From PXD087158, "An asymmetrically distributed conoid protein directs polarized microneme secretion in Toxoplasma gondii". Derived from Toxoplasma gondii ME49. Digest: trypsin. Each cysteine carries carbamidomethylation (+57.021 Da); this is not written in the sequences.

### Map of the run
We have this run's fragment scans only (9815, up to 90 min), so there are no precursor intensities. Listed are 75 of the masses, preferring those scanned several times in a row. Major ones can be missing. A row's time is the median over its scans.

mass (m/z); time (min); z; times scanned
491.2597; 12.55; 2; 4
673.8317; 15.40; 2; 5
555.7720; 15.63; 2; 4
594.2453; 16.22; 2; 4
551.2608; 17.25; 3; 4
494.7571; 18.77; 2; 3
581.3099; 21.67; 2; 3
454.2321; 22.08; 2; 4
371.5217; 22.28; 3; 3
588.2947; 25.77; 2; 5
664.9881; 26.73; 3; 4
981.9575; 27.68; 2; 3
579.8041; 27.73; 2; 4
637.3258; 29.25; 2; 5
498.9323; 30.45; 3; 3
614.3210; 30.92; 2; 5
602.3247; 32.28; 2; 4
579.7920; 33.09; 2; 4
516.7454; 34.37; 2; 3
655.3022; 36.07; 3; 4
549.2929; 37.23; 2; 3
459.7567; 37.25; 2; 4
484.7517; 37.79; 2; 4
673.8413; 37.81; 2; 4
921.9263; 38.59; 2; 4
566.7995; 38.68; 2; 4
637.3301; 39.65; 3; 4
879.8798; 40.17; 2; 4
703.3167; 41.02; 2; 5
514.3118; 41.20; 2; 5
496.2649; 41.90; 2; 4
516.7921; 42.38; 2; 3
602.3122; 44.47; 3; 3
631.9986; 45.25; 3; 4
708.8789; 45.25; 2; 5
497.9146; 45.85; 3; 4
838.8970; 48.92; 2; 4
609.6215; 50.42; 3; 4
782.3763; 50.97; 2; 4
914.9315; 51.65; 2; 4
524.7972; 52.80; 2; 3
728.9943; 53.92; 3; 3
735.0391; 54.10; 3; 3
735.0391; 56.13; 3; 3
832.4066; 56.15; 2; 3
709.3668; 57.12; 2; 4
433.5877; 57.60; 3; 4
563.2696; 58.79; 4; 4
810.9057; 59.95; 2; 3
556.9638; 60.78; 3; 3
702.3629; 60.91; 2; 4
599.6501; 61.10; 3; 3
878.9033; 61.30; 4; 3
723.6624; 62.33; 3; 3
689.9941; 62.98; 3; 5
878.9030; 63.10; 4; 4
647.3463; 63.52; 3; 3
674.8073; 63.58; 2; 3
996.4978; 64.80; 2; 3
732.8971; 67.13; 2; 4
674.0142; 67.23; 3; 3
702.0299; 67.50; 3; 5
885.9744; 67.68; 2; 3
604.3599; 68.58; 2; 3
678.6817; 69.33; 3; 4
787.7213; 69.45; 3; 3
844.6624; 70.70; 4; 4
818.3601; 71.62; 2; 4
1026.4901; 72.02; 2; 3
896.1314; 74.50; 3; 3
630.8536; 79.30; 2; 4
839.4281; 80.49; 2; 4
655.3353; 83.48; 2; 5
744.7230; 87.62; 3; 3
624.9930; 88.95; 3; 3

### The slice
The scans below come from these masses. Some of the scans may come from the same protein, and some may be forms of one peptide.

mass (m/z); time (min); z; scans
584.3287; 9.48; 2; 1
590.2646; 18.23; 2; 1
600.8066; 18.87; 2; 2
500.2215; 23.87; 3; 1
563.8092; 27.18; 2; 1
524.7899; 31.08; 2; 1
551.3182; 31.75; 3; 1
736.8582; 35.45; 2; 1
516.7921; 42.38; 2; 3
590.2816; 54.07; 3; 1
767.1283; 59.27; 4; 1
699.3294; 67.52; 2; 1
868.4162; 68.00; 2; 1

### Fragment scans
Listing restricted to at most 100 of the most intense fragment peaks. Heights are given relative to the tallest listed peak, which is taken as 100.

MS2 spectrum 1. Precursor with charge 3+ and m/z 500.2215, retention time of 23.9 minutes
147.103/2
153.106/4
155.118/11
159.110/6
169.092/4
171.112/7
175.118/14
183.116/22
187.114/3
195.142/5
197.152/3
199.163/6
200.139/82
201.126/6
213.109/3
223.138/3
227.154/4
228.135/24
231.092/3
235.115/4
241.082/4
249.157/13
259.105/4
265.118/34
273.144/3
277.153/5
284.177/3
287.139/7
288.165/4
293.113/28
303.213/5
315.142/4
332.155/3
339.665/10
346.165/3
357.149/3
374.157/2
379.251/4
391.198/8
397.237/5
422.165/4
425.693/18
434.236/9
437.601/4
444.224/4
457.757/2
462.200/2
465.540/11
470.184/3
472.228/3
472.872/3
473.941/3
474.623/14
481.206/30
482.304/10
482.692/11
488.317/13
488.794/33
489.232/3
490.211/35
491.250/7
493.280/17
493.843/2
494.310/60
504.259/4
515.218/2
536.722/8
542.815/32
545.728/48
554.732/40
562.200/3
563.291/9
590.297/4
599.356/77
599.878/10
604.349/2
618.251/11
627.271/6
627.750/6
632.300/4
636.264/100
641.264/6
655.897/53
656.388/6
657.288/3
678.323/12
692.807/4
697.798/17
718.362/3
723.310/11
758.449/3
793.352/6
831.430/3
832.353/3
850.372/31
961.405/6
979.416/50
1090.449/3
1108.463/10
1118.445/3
Best candidate: NLYEEGDDEMKR, 0.99
Explained peaks:
636.26	y10^2
200.14	a2
979.42	y8
545.73	y9-18^2
554.73	y9^2
490.21	y8^2
265.12	YE-28 internal
850.37	y7
481.21	y8-18^2
293.11	YE internal
228.14	b2
425.69	y7^2
175.12	y1
678.32	y5
1108.46	y9
339.67	y5^2
391.20	b3
627.75	y10-17^2
961.41	y8-18
793.35	y6
277.15	LY internal
303.21	y2
692.81	y11^2
1090.45	y9-18
273.14	y4-18^2

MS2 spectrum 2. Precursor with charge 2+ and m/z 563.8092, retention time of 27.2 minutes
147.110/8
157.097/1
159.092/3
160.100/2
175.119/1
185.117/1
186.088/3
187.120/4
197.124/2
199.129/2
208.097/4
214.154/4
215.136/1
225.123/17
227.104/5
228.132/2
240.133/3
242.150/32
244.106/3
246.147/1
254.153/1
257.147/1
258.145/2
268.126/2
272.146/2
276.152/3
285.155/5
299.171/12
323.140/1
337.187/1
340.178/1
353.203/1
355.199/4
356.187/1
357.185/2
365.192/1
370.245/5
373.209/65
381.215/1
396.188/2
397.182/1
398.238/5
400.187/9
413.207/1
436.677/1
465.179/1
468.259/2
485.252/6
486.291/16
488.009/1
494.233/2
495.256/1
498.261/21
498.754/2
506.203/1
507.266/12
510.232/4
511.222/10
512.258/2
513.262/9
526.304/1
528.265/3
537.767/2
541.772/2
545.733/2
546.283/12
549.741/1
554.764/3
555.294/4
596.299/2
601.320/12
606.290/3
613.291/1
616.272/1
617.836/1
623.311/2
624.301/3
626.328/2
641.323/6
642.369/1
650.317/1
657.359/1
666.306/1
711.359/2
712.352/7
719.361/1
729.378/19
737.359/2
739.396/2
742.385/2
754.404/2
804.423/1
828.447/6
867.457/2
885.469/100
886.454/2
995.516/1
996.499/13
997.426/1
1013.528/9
Best candidate: IQGVQDIPEK, 0.99
Explained peaks:
885.47	y8
373.21	y3
242.15	b2
498.26	y9-18^2
729.38	y6
225.12	b2-17
486.29	y4
996.50	y9-17
299.17	b3
507.27	y9^2
601.32	y5
1013.53	y9
147.11	y1
712.35	y6-17
641.32	b6
828.45	y7
370.25	a4
285.16	QGV internal
398.24	b4
227.10	PE internal
214.15	a2
355.20	y3-18
555.29	parent-17^2
186.09	QG internal
624.30	b6-17
276.15	y2
754.40	b7
711.36	y6-18
623.31	b6-18
258.15	y2-18
867.46	y8-18
228.13	VQ internal
498.75	y9-17^2
356.19	y3-17
995.52	y9-18
381.22	b4-17
157.10	GV internal
365.19	y6^2
526.30	b5

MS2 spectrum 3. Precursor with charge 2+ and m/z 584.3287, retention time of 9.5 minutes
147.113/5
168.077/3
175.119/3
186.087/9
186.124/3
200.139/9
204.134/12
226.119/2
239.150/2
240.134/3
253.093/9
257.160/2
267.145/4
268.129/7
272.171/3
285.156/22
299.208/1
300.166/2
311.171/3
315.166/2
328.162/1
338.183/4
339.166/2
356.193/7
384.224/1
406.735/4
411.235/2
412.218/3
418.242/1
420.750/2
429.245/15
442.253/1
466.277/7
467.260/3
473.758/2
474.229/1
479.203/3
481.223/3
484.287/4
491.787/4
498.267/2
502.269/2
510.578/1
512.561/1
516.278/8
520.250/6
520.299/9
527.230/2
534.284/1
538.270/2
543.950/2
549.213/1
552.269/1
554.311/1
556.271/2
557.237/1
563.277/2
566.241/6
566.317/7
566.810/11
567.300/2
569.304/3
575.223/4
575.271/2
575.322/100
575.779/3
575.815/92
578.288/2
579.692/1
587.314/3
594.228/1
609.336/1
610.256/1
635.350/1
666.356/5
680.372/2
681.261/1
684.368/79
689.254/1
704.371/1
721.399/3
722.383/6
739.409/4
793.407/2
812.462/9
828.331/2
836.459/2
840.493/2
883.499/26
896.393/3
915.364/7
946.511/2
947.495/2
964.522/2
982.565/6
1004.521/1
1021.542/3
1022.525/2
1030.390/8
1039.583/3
Best candidate: QGVAKPASPQGK, 0.99
Explained peaks:
575.32	parent-18^2
575.82	parent-17^2
684.37	y7
883.50	y9
285.16	b3
429.25	y4
204.13	y2
200.14	AK internal
186.09	b2
812.46	y8
520.30	y11^2
516.28	y5
356.19	b4
268.13	b3-17
466.28	b5-18
722.38	b8-17
982.57	y10
147.11	y1
666.36	y7-18
267.15	b3-18
491.79	y10^2
406.74	y8^2
484.29	b5
338.18	b4-18
739.41	b8
467.26	b5-17
587.31	y6
412.22	y4-17
1039.58	y11
569.30	y6-18
721.40	b8-18
186.12	y2-18
1021.54	b11
168.08	b2-18
498.27	y5-18
947.50	b10-17
964.52	b10
502.27	b11-18^2
836.46	b9
339.17	b4-17
946.51	b10-18
226.12	PQ internal
315.17	y3-17
411.24	y4-18
473.76	b10-18^2
257.16	a3
1004.52	b11-17
635.35	b7-17
384.22	KPAS internal
442.25	y9^2
299.21	VAK internal
Probably co-isolated: HDSFSDGSCR, charge 2, m/z 584.23; its peaks: y1 175.12, b2 253.09, y4 479.20, y5 594.23, y6 681.26, b6 689.25, y7 828.33, y8 915.36, y9 1030.39

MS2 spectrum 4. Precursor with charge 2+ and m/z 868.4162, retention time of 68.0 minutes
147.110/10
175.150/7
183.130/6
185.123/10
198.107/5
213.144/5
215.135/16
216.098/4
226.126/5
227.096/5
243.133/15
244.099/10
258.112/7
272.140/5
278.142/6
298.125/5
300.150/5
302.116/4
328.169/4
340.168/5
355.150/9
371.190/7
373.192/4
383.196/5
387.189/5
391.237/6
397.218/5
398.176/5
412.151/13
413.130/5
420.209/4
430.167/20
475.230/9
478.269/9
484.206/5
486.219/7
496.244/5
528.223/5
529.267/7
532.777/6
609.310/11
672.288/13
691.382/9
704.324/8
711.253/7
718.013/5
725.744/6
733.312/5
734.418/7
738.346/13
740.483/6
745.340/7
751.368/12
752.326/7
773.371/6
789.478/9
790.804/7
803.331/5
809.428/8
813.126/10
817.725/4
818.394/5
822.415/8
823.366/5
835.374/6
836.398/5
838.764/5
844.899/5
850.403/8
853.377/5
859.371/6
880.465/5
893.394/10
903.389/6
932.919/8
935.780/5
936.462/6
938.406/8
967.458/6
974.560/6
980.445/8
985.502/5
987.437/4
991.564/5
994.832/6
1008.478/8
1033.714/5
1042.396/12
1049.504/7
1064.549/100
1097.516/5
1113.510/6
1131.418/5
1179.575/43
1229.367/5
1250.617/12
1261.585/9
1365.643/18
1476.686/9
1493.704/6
Best candidate: LEQDADPSASIMSLMK, 0.99
Explained peaks:
1064.55	y10
1179.58	y11
1365.64	y13
215.14	a2
243.13	b2
738.35	y14-18^2
672.29	b6
1250.62	y12
609.31	y5
147.11	y1
478.27	y4
1476.69	y14-17
809.43	y7
486.22	b4
371.19	b3
391.24	y3
532.78	y10^2
1493.70	y14
880.47	y8

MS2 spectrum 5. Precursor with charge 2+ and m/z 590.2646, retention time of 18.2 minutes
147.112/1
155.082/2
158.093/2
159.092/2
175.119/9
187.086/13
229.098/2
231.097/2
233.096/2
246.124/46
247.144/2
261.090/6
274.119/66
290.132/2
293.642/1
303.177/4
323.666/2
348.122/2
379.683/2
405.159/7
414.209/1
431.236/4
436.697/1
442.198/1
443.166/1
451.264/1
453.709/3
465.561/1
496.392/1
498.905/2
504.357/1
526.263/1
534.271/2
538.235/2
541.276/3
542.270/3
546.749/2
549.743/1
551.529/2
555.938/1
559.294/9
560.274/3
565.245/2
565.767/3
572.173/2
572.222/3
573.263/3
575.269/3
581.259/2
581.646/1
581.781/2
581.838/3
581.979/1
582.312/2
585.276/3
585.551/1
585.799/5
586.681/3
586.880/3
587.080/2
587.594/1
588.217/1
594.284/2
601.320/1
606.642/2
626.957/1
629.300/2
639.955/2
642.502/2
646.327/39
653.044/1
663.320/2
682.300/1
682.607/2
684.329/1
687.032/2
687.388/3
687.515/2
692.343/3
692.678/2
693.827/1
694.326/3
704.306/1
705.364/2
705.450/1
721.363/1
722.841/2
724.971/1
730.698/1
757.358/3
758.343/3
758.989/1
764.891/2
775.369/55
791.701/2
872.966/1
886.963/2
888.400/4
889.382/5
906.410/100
Best candidate: SWMESQQQR, 0.99
Explained peaks:
906.41	y7
274.12	b2
775.37	y6
246.12	a2
646.33	y5
175.12	y1
559.29	y4
405.16	b3
261.09	ME internal
889.38	y7-17
431.24	y3
303.18	y2
888.40	y7-18
453.71	y7^2
758.34	y6-17
542.27	y4-17
757.36	y6-18
233.10	ME-28 internal
629.30	y5-17
546.75	y8^2
158.09	y1-17
538.24	y8-17^2
348.12	MES internal
323.67	y5^2
581.26	parent-18^2
159.09	Imm-W
414.21	y3-17

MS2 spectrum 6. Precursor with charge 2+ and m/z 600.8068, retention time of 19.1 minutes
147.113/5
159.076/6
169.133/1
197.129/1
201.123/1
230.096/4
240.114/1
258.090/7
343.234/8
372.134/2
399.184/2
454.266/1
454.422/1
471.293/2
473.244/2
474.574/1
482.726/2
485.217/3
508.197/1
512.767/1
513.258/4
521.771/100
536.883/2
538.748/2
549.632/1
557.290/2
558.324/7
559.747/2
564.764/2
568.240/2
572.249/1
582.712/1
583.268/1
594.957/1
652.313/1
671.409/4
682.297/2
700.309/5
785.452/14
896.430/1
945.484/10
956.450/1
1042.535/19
Best candidate: SAPCNLSQPVK, 0.99
Explained peaks:
521.77	y9^2
1042.54	y9
785.45	y7
945.48	y8
343.23	y3
258.09	PC internal
558.32	y5
159.08	b2
700.31	PCNLSQ internal
147.11	y1
230.10	PC-28 internal
671.41	y6
513.26	y9-17^2
485.22	PCNL internal
372.13	PCN internal
473.24	y8^2
471.29	y4
557.29	y10^2
512.77	y9-18^2
169.13	PV-28 internal
454.27	y4-17
201.12	LS internal
197.13	PV internal
572.25	PCNLS internal

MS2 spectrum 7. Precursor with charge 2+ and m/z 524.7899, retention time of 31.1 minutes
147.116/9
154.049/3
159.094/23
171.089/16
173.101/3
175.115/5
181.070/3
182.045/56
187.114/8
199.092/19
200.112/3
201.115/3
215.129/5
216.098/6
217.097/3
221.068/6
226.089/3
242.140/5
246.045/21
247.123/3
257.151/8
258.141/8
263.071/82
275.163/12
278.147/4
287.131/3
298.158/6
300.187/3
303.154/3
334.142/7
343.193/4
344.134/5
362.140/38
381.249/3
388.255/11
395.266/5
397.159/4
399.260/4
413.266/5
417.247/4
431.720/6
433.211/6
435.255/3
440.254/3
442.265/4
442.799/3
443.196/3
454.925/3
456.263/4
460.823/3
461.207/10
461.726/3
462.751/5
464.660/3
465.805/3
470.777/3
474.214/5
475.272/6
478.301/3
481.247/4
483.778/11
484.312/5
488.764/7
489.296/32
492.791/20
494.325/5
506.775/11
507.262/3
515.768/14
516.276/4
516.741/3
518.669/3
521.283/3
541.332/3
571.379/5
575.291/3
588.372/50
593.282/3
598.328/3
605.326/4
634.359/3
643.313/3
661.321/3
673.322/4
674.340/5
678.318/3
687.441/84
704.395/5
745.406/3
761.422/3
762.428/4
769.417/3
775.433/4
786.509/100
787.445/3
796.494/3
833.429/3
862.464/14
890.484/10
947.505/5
Best candidate: DM[+15.9949]VVVTLQK, 0.99
Explained peaks:
786.51	y7
687.44	y6
263.07	b2
588.37	y5
362.14	b3
489.30	y4
492.79	parent-64^2
388.26	y3
461.21	b4
258.14	y2-17
334.14	a3
433.21	a4
442.27	VTLQ internal
516.28	parent-17^2
399.26	VVVT internal
643.31	b6-18
661.32	b6
443.20	b4-18

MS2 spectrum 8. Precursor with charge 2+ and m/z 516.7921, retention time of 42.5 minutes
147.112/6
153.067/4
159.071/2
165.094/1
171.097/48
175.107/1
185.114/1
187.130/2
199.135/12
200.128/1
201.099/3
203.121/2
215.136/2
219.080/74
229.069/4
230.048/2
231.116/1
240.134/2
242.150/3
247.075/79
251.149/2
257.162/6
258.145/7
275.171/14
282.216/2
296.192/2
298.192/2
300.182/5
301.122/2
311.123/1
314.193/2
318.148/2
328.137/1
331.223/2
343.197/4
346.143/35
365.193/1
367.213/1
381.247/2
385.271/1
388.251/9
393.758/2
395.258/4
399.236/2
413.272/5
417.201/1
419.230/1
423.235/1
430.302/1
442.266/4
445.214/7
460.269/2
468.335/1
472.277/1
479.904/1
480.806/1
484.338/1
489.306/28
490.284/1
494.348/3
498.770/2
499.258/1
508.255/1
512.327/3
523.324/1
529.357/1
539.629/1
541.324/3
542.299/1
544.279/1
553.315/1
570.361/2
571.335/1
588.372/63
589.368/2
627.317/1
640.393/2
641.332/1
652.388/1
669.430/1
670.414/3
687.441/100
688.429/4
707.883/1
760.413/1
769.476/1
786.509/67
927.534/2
Compared with scan 7, the neutral mass is about 16.00 Da lighter. Shared peaks include that scan's y4, y5, y6 and y7. Moved by the same mass: that scan's b2 to 247.08, b3 to 346.14, b4 to 445.21.
Best candidate: DMVVVTLQK, 0.99
Explained peaks:
687.44	y6
247.08	b2
219.08	a2
786.51	y7
588.37	y5
346.14	b3
489.31	y4
275.17	y2
445.21	b4
258.15	y2-17
257.16	y2-18
147.11	y1
442.27	VTLQ internal
343.20	TLQ internal
242.15	LQ internal
670.41	y6-17
318.15	a3
203.12	MV-28 internal
570.36	y5-18
393.76	y7^2
769.48	y7-17
669.43	y6-18
627.32	b6-18
231.12	MV internal
472.28	y4-17
544.28	b5

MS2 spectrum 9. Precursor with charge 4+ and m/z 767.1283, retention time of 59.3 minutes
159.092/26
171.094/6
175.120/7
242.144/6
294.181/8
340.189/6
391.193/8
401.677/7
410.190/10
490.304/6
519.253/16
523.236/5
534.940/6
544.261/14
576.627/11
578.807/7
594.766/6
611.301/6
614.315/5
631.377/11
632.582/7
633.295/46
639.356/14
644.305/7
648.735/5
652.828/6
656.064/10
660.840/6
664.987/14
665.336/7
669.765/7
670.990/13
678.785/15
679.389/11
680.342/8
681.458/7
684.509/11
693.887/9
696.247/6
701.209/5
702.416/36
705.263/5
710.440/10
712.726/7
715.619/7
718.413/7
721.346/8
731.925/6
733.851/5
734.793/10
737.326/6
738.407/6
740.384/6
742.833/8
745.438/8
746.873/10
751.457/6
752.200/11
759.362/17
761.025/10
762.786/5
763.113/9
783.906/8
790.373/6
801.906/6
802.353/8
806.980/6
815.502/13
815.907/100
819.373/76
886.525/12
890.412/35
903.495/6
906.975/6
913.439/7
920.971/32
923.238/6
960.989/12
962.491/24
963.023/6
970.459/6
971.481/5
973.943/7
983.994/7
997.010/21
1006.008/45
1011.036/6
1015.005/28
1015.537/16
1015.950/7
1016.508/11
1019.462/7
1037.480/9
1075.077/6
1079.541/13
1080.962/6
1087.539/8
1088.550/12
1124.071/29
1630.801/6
Best candidate: LTNRPSTSTQM[+15.9949]HFLPLTSFAWNQTDR, 0.90
Explained peaks:
815.91	b14^2
819.37	y6
633.30	y5
1006.01	b18-18^2
890.41	y7
920.97	b16^2
1124.07	b20^2
1015.01	b18^2
159.09	Imm-W
962.49	b17-18^2
759.36	b13^2
519.25	y4
1079.54	b19-18^2
1088.55	b19^2
576.63	b15^3
410.19	y6^2
1037.48	y8
802.35	y6-17
391.19	y3
1019.46	y8-18
175.12	y1
401.68	y6-17^2
1630.80	b14
614.32	b16^3

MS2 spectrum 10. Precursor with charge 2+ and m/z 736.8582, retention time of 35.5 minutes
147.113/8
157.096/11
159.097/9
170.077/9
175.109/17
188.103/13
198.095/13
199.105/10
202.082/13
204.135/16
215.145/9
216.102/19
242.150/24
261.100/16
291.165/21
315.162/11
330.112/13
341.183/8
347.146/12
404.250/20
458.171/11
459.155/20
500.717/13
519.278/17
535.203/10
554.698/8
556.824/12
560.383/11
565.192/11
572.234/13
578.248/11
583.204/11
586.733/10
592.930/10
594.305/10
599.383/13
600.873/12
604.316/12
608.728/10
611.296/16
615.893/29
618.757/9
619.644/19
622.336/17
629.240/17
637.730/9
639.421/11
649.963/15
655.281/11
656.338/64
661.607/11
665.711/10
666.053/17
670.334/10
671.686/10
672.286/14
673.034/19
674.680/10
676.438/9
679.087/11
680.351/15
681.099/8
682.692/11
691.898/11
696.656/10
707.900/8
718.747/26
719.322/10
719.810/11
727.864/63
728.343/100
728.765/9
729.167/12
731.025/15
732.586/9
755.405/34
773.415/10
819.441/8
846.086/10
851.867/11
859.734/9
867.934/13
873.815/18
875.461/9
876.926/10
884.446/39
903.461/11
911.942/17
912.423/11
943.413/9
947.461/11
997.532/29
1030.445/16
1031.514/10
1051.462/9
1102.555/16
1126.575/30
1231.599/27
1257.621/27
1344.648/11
Best candidate: QSMELEVHDLSGK, 0.99
Explained peaks:
728.34	parent-17^2
656.34	y6
884.45	y8
755.41	y7
1126.58	y10
997.53	y9
1257.62	y11
291.17	y3
459.16	b4-17
404.25	y4
216.10	b2
519.28	y5
204.14	y2
188.10	a2
330.11	b3-17
572.23	b5-17
1344.65	y12
458.17	b4-18
1051.46	b9-18
147.11	y1

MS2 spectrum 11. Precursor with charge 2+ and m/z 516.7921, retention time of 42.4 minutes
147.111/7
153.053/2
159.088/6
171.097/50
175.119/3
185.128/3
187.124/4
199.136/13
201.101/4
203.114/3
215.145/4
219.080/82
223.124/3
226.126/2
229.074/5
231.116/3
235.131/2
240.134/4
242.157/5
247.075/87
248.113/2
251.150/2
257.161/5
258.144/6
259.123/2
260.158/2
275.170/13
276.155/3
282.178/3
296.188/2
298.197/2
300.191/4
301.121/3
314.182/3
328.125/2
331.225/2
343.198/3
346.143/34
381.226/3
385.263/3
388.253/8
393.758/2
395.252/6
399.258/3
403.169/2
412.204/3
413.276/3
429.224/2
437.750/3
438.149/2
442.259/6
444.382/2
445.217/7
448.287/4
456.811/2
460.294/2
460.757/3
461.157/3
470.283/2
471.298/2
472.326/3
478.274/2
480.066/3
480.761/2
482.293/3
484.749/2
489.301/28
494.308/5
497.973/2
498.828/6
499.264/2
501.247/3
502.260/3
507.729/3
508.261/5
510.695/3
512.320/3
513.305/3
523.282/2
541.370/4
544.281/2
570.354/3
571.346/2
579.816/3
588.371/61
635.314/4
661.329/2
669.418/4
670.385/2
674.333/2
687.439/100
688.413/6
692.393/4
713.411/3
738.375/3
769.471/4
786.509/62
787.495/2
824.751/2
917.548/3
The same precursor as scan 8 and at about the same time. Shared peaks include that scan's b5, y1, y2, y4, y5, y6, y7 and y7^2.
Best candidate: DMVVVTLQK, 0.99
Explained peaks:
687.44	y6
247.08	b2
219.08	a2
786.51	y7
588.37	y5
346.14	b3
489.30	y4
275.17	y2
388.25	y3
445.22	b4
147.11	y1
258.14	y2-17
257.16	y2-18
300.19	VVT internal
399.26	VVVT internal
917.55	y8
343.20	TLQ internal
413.28	VVTL internal
231.12	MV internal
571.35	y5-17
393.76	y7^2
544.28	b5

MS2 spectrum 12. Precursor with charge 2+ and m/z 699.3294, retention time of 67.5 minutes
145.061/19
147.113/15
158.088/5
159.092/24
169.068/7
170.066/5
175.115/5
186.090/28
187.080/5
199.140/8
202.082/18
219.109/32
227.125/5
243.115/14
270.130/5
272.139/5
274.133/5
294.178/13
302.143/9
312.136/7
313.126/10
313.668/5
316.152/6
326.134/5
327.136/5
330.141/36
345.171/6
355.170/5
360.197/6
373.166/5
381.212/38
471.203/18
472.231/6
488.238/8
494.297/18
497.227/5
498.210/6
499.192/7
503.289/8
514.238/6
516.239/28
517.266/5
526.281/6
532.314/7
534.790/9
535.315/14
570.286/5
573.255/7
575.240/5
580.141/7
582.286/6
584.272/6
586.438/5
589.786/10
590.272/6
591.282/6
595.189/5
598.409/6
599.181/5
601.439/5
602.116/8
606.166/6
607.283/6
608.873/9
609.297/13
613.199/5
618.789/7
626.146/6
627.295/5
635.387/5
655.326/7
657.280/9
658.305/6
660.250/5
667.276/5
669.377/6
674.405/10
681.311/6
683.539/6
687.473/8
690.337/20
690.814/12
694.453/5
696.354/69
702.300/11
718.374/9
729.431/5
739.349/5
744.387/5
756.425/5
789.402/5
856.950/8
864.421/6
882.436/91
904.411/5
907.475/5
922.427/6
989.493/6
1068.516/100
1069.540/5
Best candidate: SGGQWWSDISFK, 0.99
Explained peaks:
1068.52	y8
882.44	y7
696.35	y6
381.21	y3
330.14	b4
159.09	Imm-W
145.06	b2
202.08	b3
494.30	y4
147.11	y1
294.18	y2
690.81	parent-17^2
702.30	b6
589.79	y9-18^2
499.19	b5-17
618.79	y10-17^2
864.42	y7-18
316.15	SDI internal
498.21	b5-18
345.17	WW-28 internal
590.27	y9-17^2
627.30	y10^2
373.17	WW internal

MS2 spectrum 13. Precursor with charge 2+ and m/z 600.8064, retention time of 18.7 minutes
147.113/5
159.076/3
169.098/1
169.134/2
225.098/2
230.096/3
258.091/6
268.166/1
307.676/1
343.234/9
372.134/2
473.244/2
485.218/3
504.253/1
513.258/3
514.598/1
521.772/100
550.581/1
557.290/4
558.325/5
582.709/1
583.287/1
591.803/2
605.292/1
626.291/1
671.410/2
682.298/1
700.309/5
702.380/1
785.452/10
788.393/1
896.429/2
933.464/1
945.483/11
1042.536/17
The same precursor as scan 6 and at about the same time. The peaks in common include that scan's y5, y6, y7, y8, y8^2, y9, y9^2 and y10^2.
Best candidate: SAPCNLSQPVK, 0.99
Explained peaks:
521.77	y9^2
1042.54	y9
945.48	y8
785.45	y7
343.23	y3
258.09	PC internal
558.33	y5
700.31	PCNLSQ internal
147.11	y1
557.29	y10^2
485.22	PCNL internal
159.08	b2
513.26	y9-17^2
230.10	PC-28 internal
671.41	y6
372.13	PCN internal
591.80	parent-18^2
473.24	y8^2
169.10	AP internal

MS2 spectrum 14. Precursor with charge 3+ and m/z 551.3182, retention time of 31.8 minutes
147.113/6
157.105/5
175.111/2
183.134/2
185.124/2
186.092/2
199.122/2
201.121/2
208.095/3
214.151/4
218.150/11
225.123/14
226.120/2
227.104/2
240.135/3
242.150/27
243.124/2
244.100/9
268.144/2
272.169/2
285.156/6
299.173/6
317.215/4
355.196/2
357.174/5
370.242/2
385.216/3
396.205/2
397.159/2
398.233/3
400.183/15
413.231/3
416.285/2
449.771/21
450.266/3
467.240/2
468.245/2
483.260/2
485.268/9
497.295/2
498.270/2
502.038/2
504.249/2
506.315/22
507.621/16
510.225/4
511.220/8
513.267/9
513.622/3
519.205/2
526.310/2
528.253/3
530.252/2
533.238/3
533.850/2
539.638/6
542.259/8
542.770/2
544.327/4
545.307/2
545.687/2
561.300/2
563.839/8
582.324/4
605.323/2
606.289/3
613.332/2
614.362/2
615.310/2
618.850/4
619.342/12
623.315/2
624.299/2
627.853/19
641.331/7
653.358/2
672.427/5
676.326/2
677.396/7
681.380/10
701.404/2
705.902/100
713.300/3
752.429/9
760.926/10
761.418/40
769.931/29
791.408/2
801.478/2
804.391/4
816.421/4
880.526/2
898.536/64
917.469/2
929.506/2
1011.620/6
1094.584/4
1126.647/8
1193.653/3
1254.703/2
Compared with scan 2, this peptide measures about 525.33 Da heavier. Recurring here: scan 2's b2, b3, b6 and y1. Shifted by that mass: scan 2's y2 to 801.48 (y7 here), y3 to 898.54 (y8 here), y4 to 1011.62 (y9 here), y5 to 1126.65 (y10 here), y6 to 1254.70 (y11 here).
Best candidate: IQGVQDIPEKQVVAK, 0.99
Explained peaks:
705.90	y13^2
898.54	y8
761.42	y14-17^2
769.93	y14^2
242.15	b2
506.32	y9^2
449.77	y8^2
627.85	y11^2
400.18	GVQD internal
225.12	b2-17
619.34	y11-17^2
218.15	y2
760.93	y14-18^2
1126.65	y10
641.33	b6
677.40	y12^2
285.16	QGV internal
299.17	b3
1011.62	y9
147.11	y1
357.17	QDI internal
317.22	y3
618.85	y11-18^2
582.32	PEKQV internal
513.62	y14^3
416.29	y4
880.53	y8-18
623.32	b6-18
801.48	y7
355.20	PEK internal
624.30	b6-17
1254.70	y11
201.12	y2-17
227.10	PE internal
545.31	parent-18^3
613.33	a6

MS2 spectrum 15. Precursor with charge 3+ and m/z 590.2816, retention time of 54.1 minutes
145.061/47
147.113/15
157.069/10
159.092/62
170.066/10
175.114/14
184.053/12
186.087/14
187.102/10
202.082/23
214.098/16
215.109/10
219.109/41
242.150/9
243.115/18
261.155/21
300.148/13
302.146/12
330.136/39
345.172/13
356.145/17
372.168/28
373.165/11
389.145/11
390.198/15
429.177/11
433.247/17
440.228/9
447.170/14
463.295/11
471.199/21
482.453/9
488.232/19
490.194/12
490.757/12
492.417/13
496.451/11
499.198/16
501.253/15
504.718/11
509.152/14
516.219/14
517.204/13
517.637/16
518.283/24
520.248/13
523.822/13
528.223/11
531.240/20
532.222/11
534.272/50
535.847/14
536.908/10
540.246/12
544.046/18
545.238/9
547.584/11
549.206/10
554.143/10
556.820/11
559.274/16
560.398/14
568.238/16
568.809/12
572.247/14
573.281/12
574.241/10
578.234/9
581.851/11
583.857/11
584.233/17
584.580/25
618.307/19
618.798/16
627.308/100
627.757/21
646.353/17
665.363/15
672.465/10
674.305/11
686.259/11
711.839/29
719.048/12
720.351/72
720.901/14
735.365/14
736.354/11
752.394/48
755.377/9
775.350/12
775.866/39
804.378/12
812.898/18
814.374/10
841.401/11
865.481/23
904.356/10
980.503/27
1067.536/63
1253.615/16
Relative to scan 12, the neutral mass is about 371.18 Da heavier. Recurring here: scan 12's b2, b3, b4 and y1. Shifted by that mass: that scan's y2 to 665.36 (y5 here), y3 to 752.39 (y6 here), y4 to 865.48 (y7 here), y6 to 1067.54 (y9 here), y7 to 1253.62 (y10 here).
Best candidate: SGGQWWSDISFKENK, 0.99
Explained peaks:
627.31	y10^2
720.35	y11^2
1067.54	y9
159.09	Imm-W
534.27	y9^2
752.39	y6
145.06	b2
330.14	b4
775.87	y12-17^2
711.84	y11-17^2
372.17	GQW internal
980.50	y8
865.48	y7
202.08	b3
261.16	y2
618.31	y10-18^2
812.90	y13^2
433.25	y7^2
1253.62	y10
618.80	y10-17^2
499.20	b5-17
147.11	y1
390.20	y3
665.36	y5
186.09	GQ internal
735.37	y6-17
516.22	b5
345.17	WW-28 internal
490.76	y8^2
804.38	y13-17^2
302.15	a4
841.40	y14^2
389.15	WSD internal
373.17	WW internal
904.36	b8

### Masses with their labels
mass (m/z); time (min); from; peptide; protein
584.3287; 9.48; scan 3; QGVAKPASPQGK; Transporter, major facilitator family protein (A0A125YJT1)
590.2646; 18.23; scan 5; SWMESQQQR; SGS domain-containing protein (A0A125YLY5)
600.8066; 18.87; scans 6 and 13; SAPCNLSQPVK; SGS domain-containing protein (A0A125YLY5)
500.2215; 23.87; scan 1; NLYEEGDDEMKR; SGS domain-containing protein (A0A125YLY5)
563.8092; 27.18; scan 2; IQGVQDIPEK; SGS domain-containing protein (A0A125YLY5)
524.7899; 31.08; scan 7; DM[+15.9949]VVVTLQK; SGS domain-containing protein (A0A125YLY5)
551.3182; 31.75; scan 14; IQGVQDIPEKQVVAK; SGS domain-containing protein (A0A125YLY5)
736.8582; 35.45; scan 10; QSMELEVHDLSGK; SGS domain-containing protein (A0A125YLY5)
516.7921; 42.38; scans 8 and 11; DMVVVTLQK; SGS domain-containing protein (A0A125YLY5)
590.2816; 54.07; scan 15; SGGQWWSDISFKENK; SGS domain-containing protein (A0A125YLY5)
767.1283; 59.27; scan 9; LTNRPSTSTQM[+15.9949]HFLPLTSFAWNQTDR; SGS domain-containing protein (A0A125YLY5)
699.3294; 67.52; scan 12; SGGQWWSDISFK; SGS domain-containing protein (A0A125YLY5)
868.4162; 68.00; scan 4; LEQDADPSASIMSLMK; SGS domain-containing protein (A0A125YLY5)

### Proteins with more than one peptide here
- Scans 1, 2, 4, 5, 6, 7, 8, 9, 10, 11, 12, 13, 14 and 15: 11 peptides of SGS domain-containing protein (TGME49_305820, A0A125YLY5). These scans cover residues 80-116, 124-138, 142-154, 179-202, 209-236 and 241-249 of its 262 residues.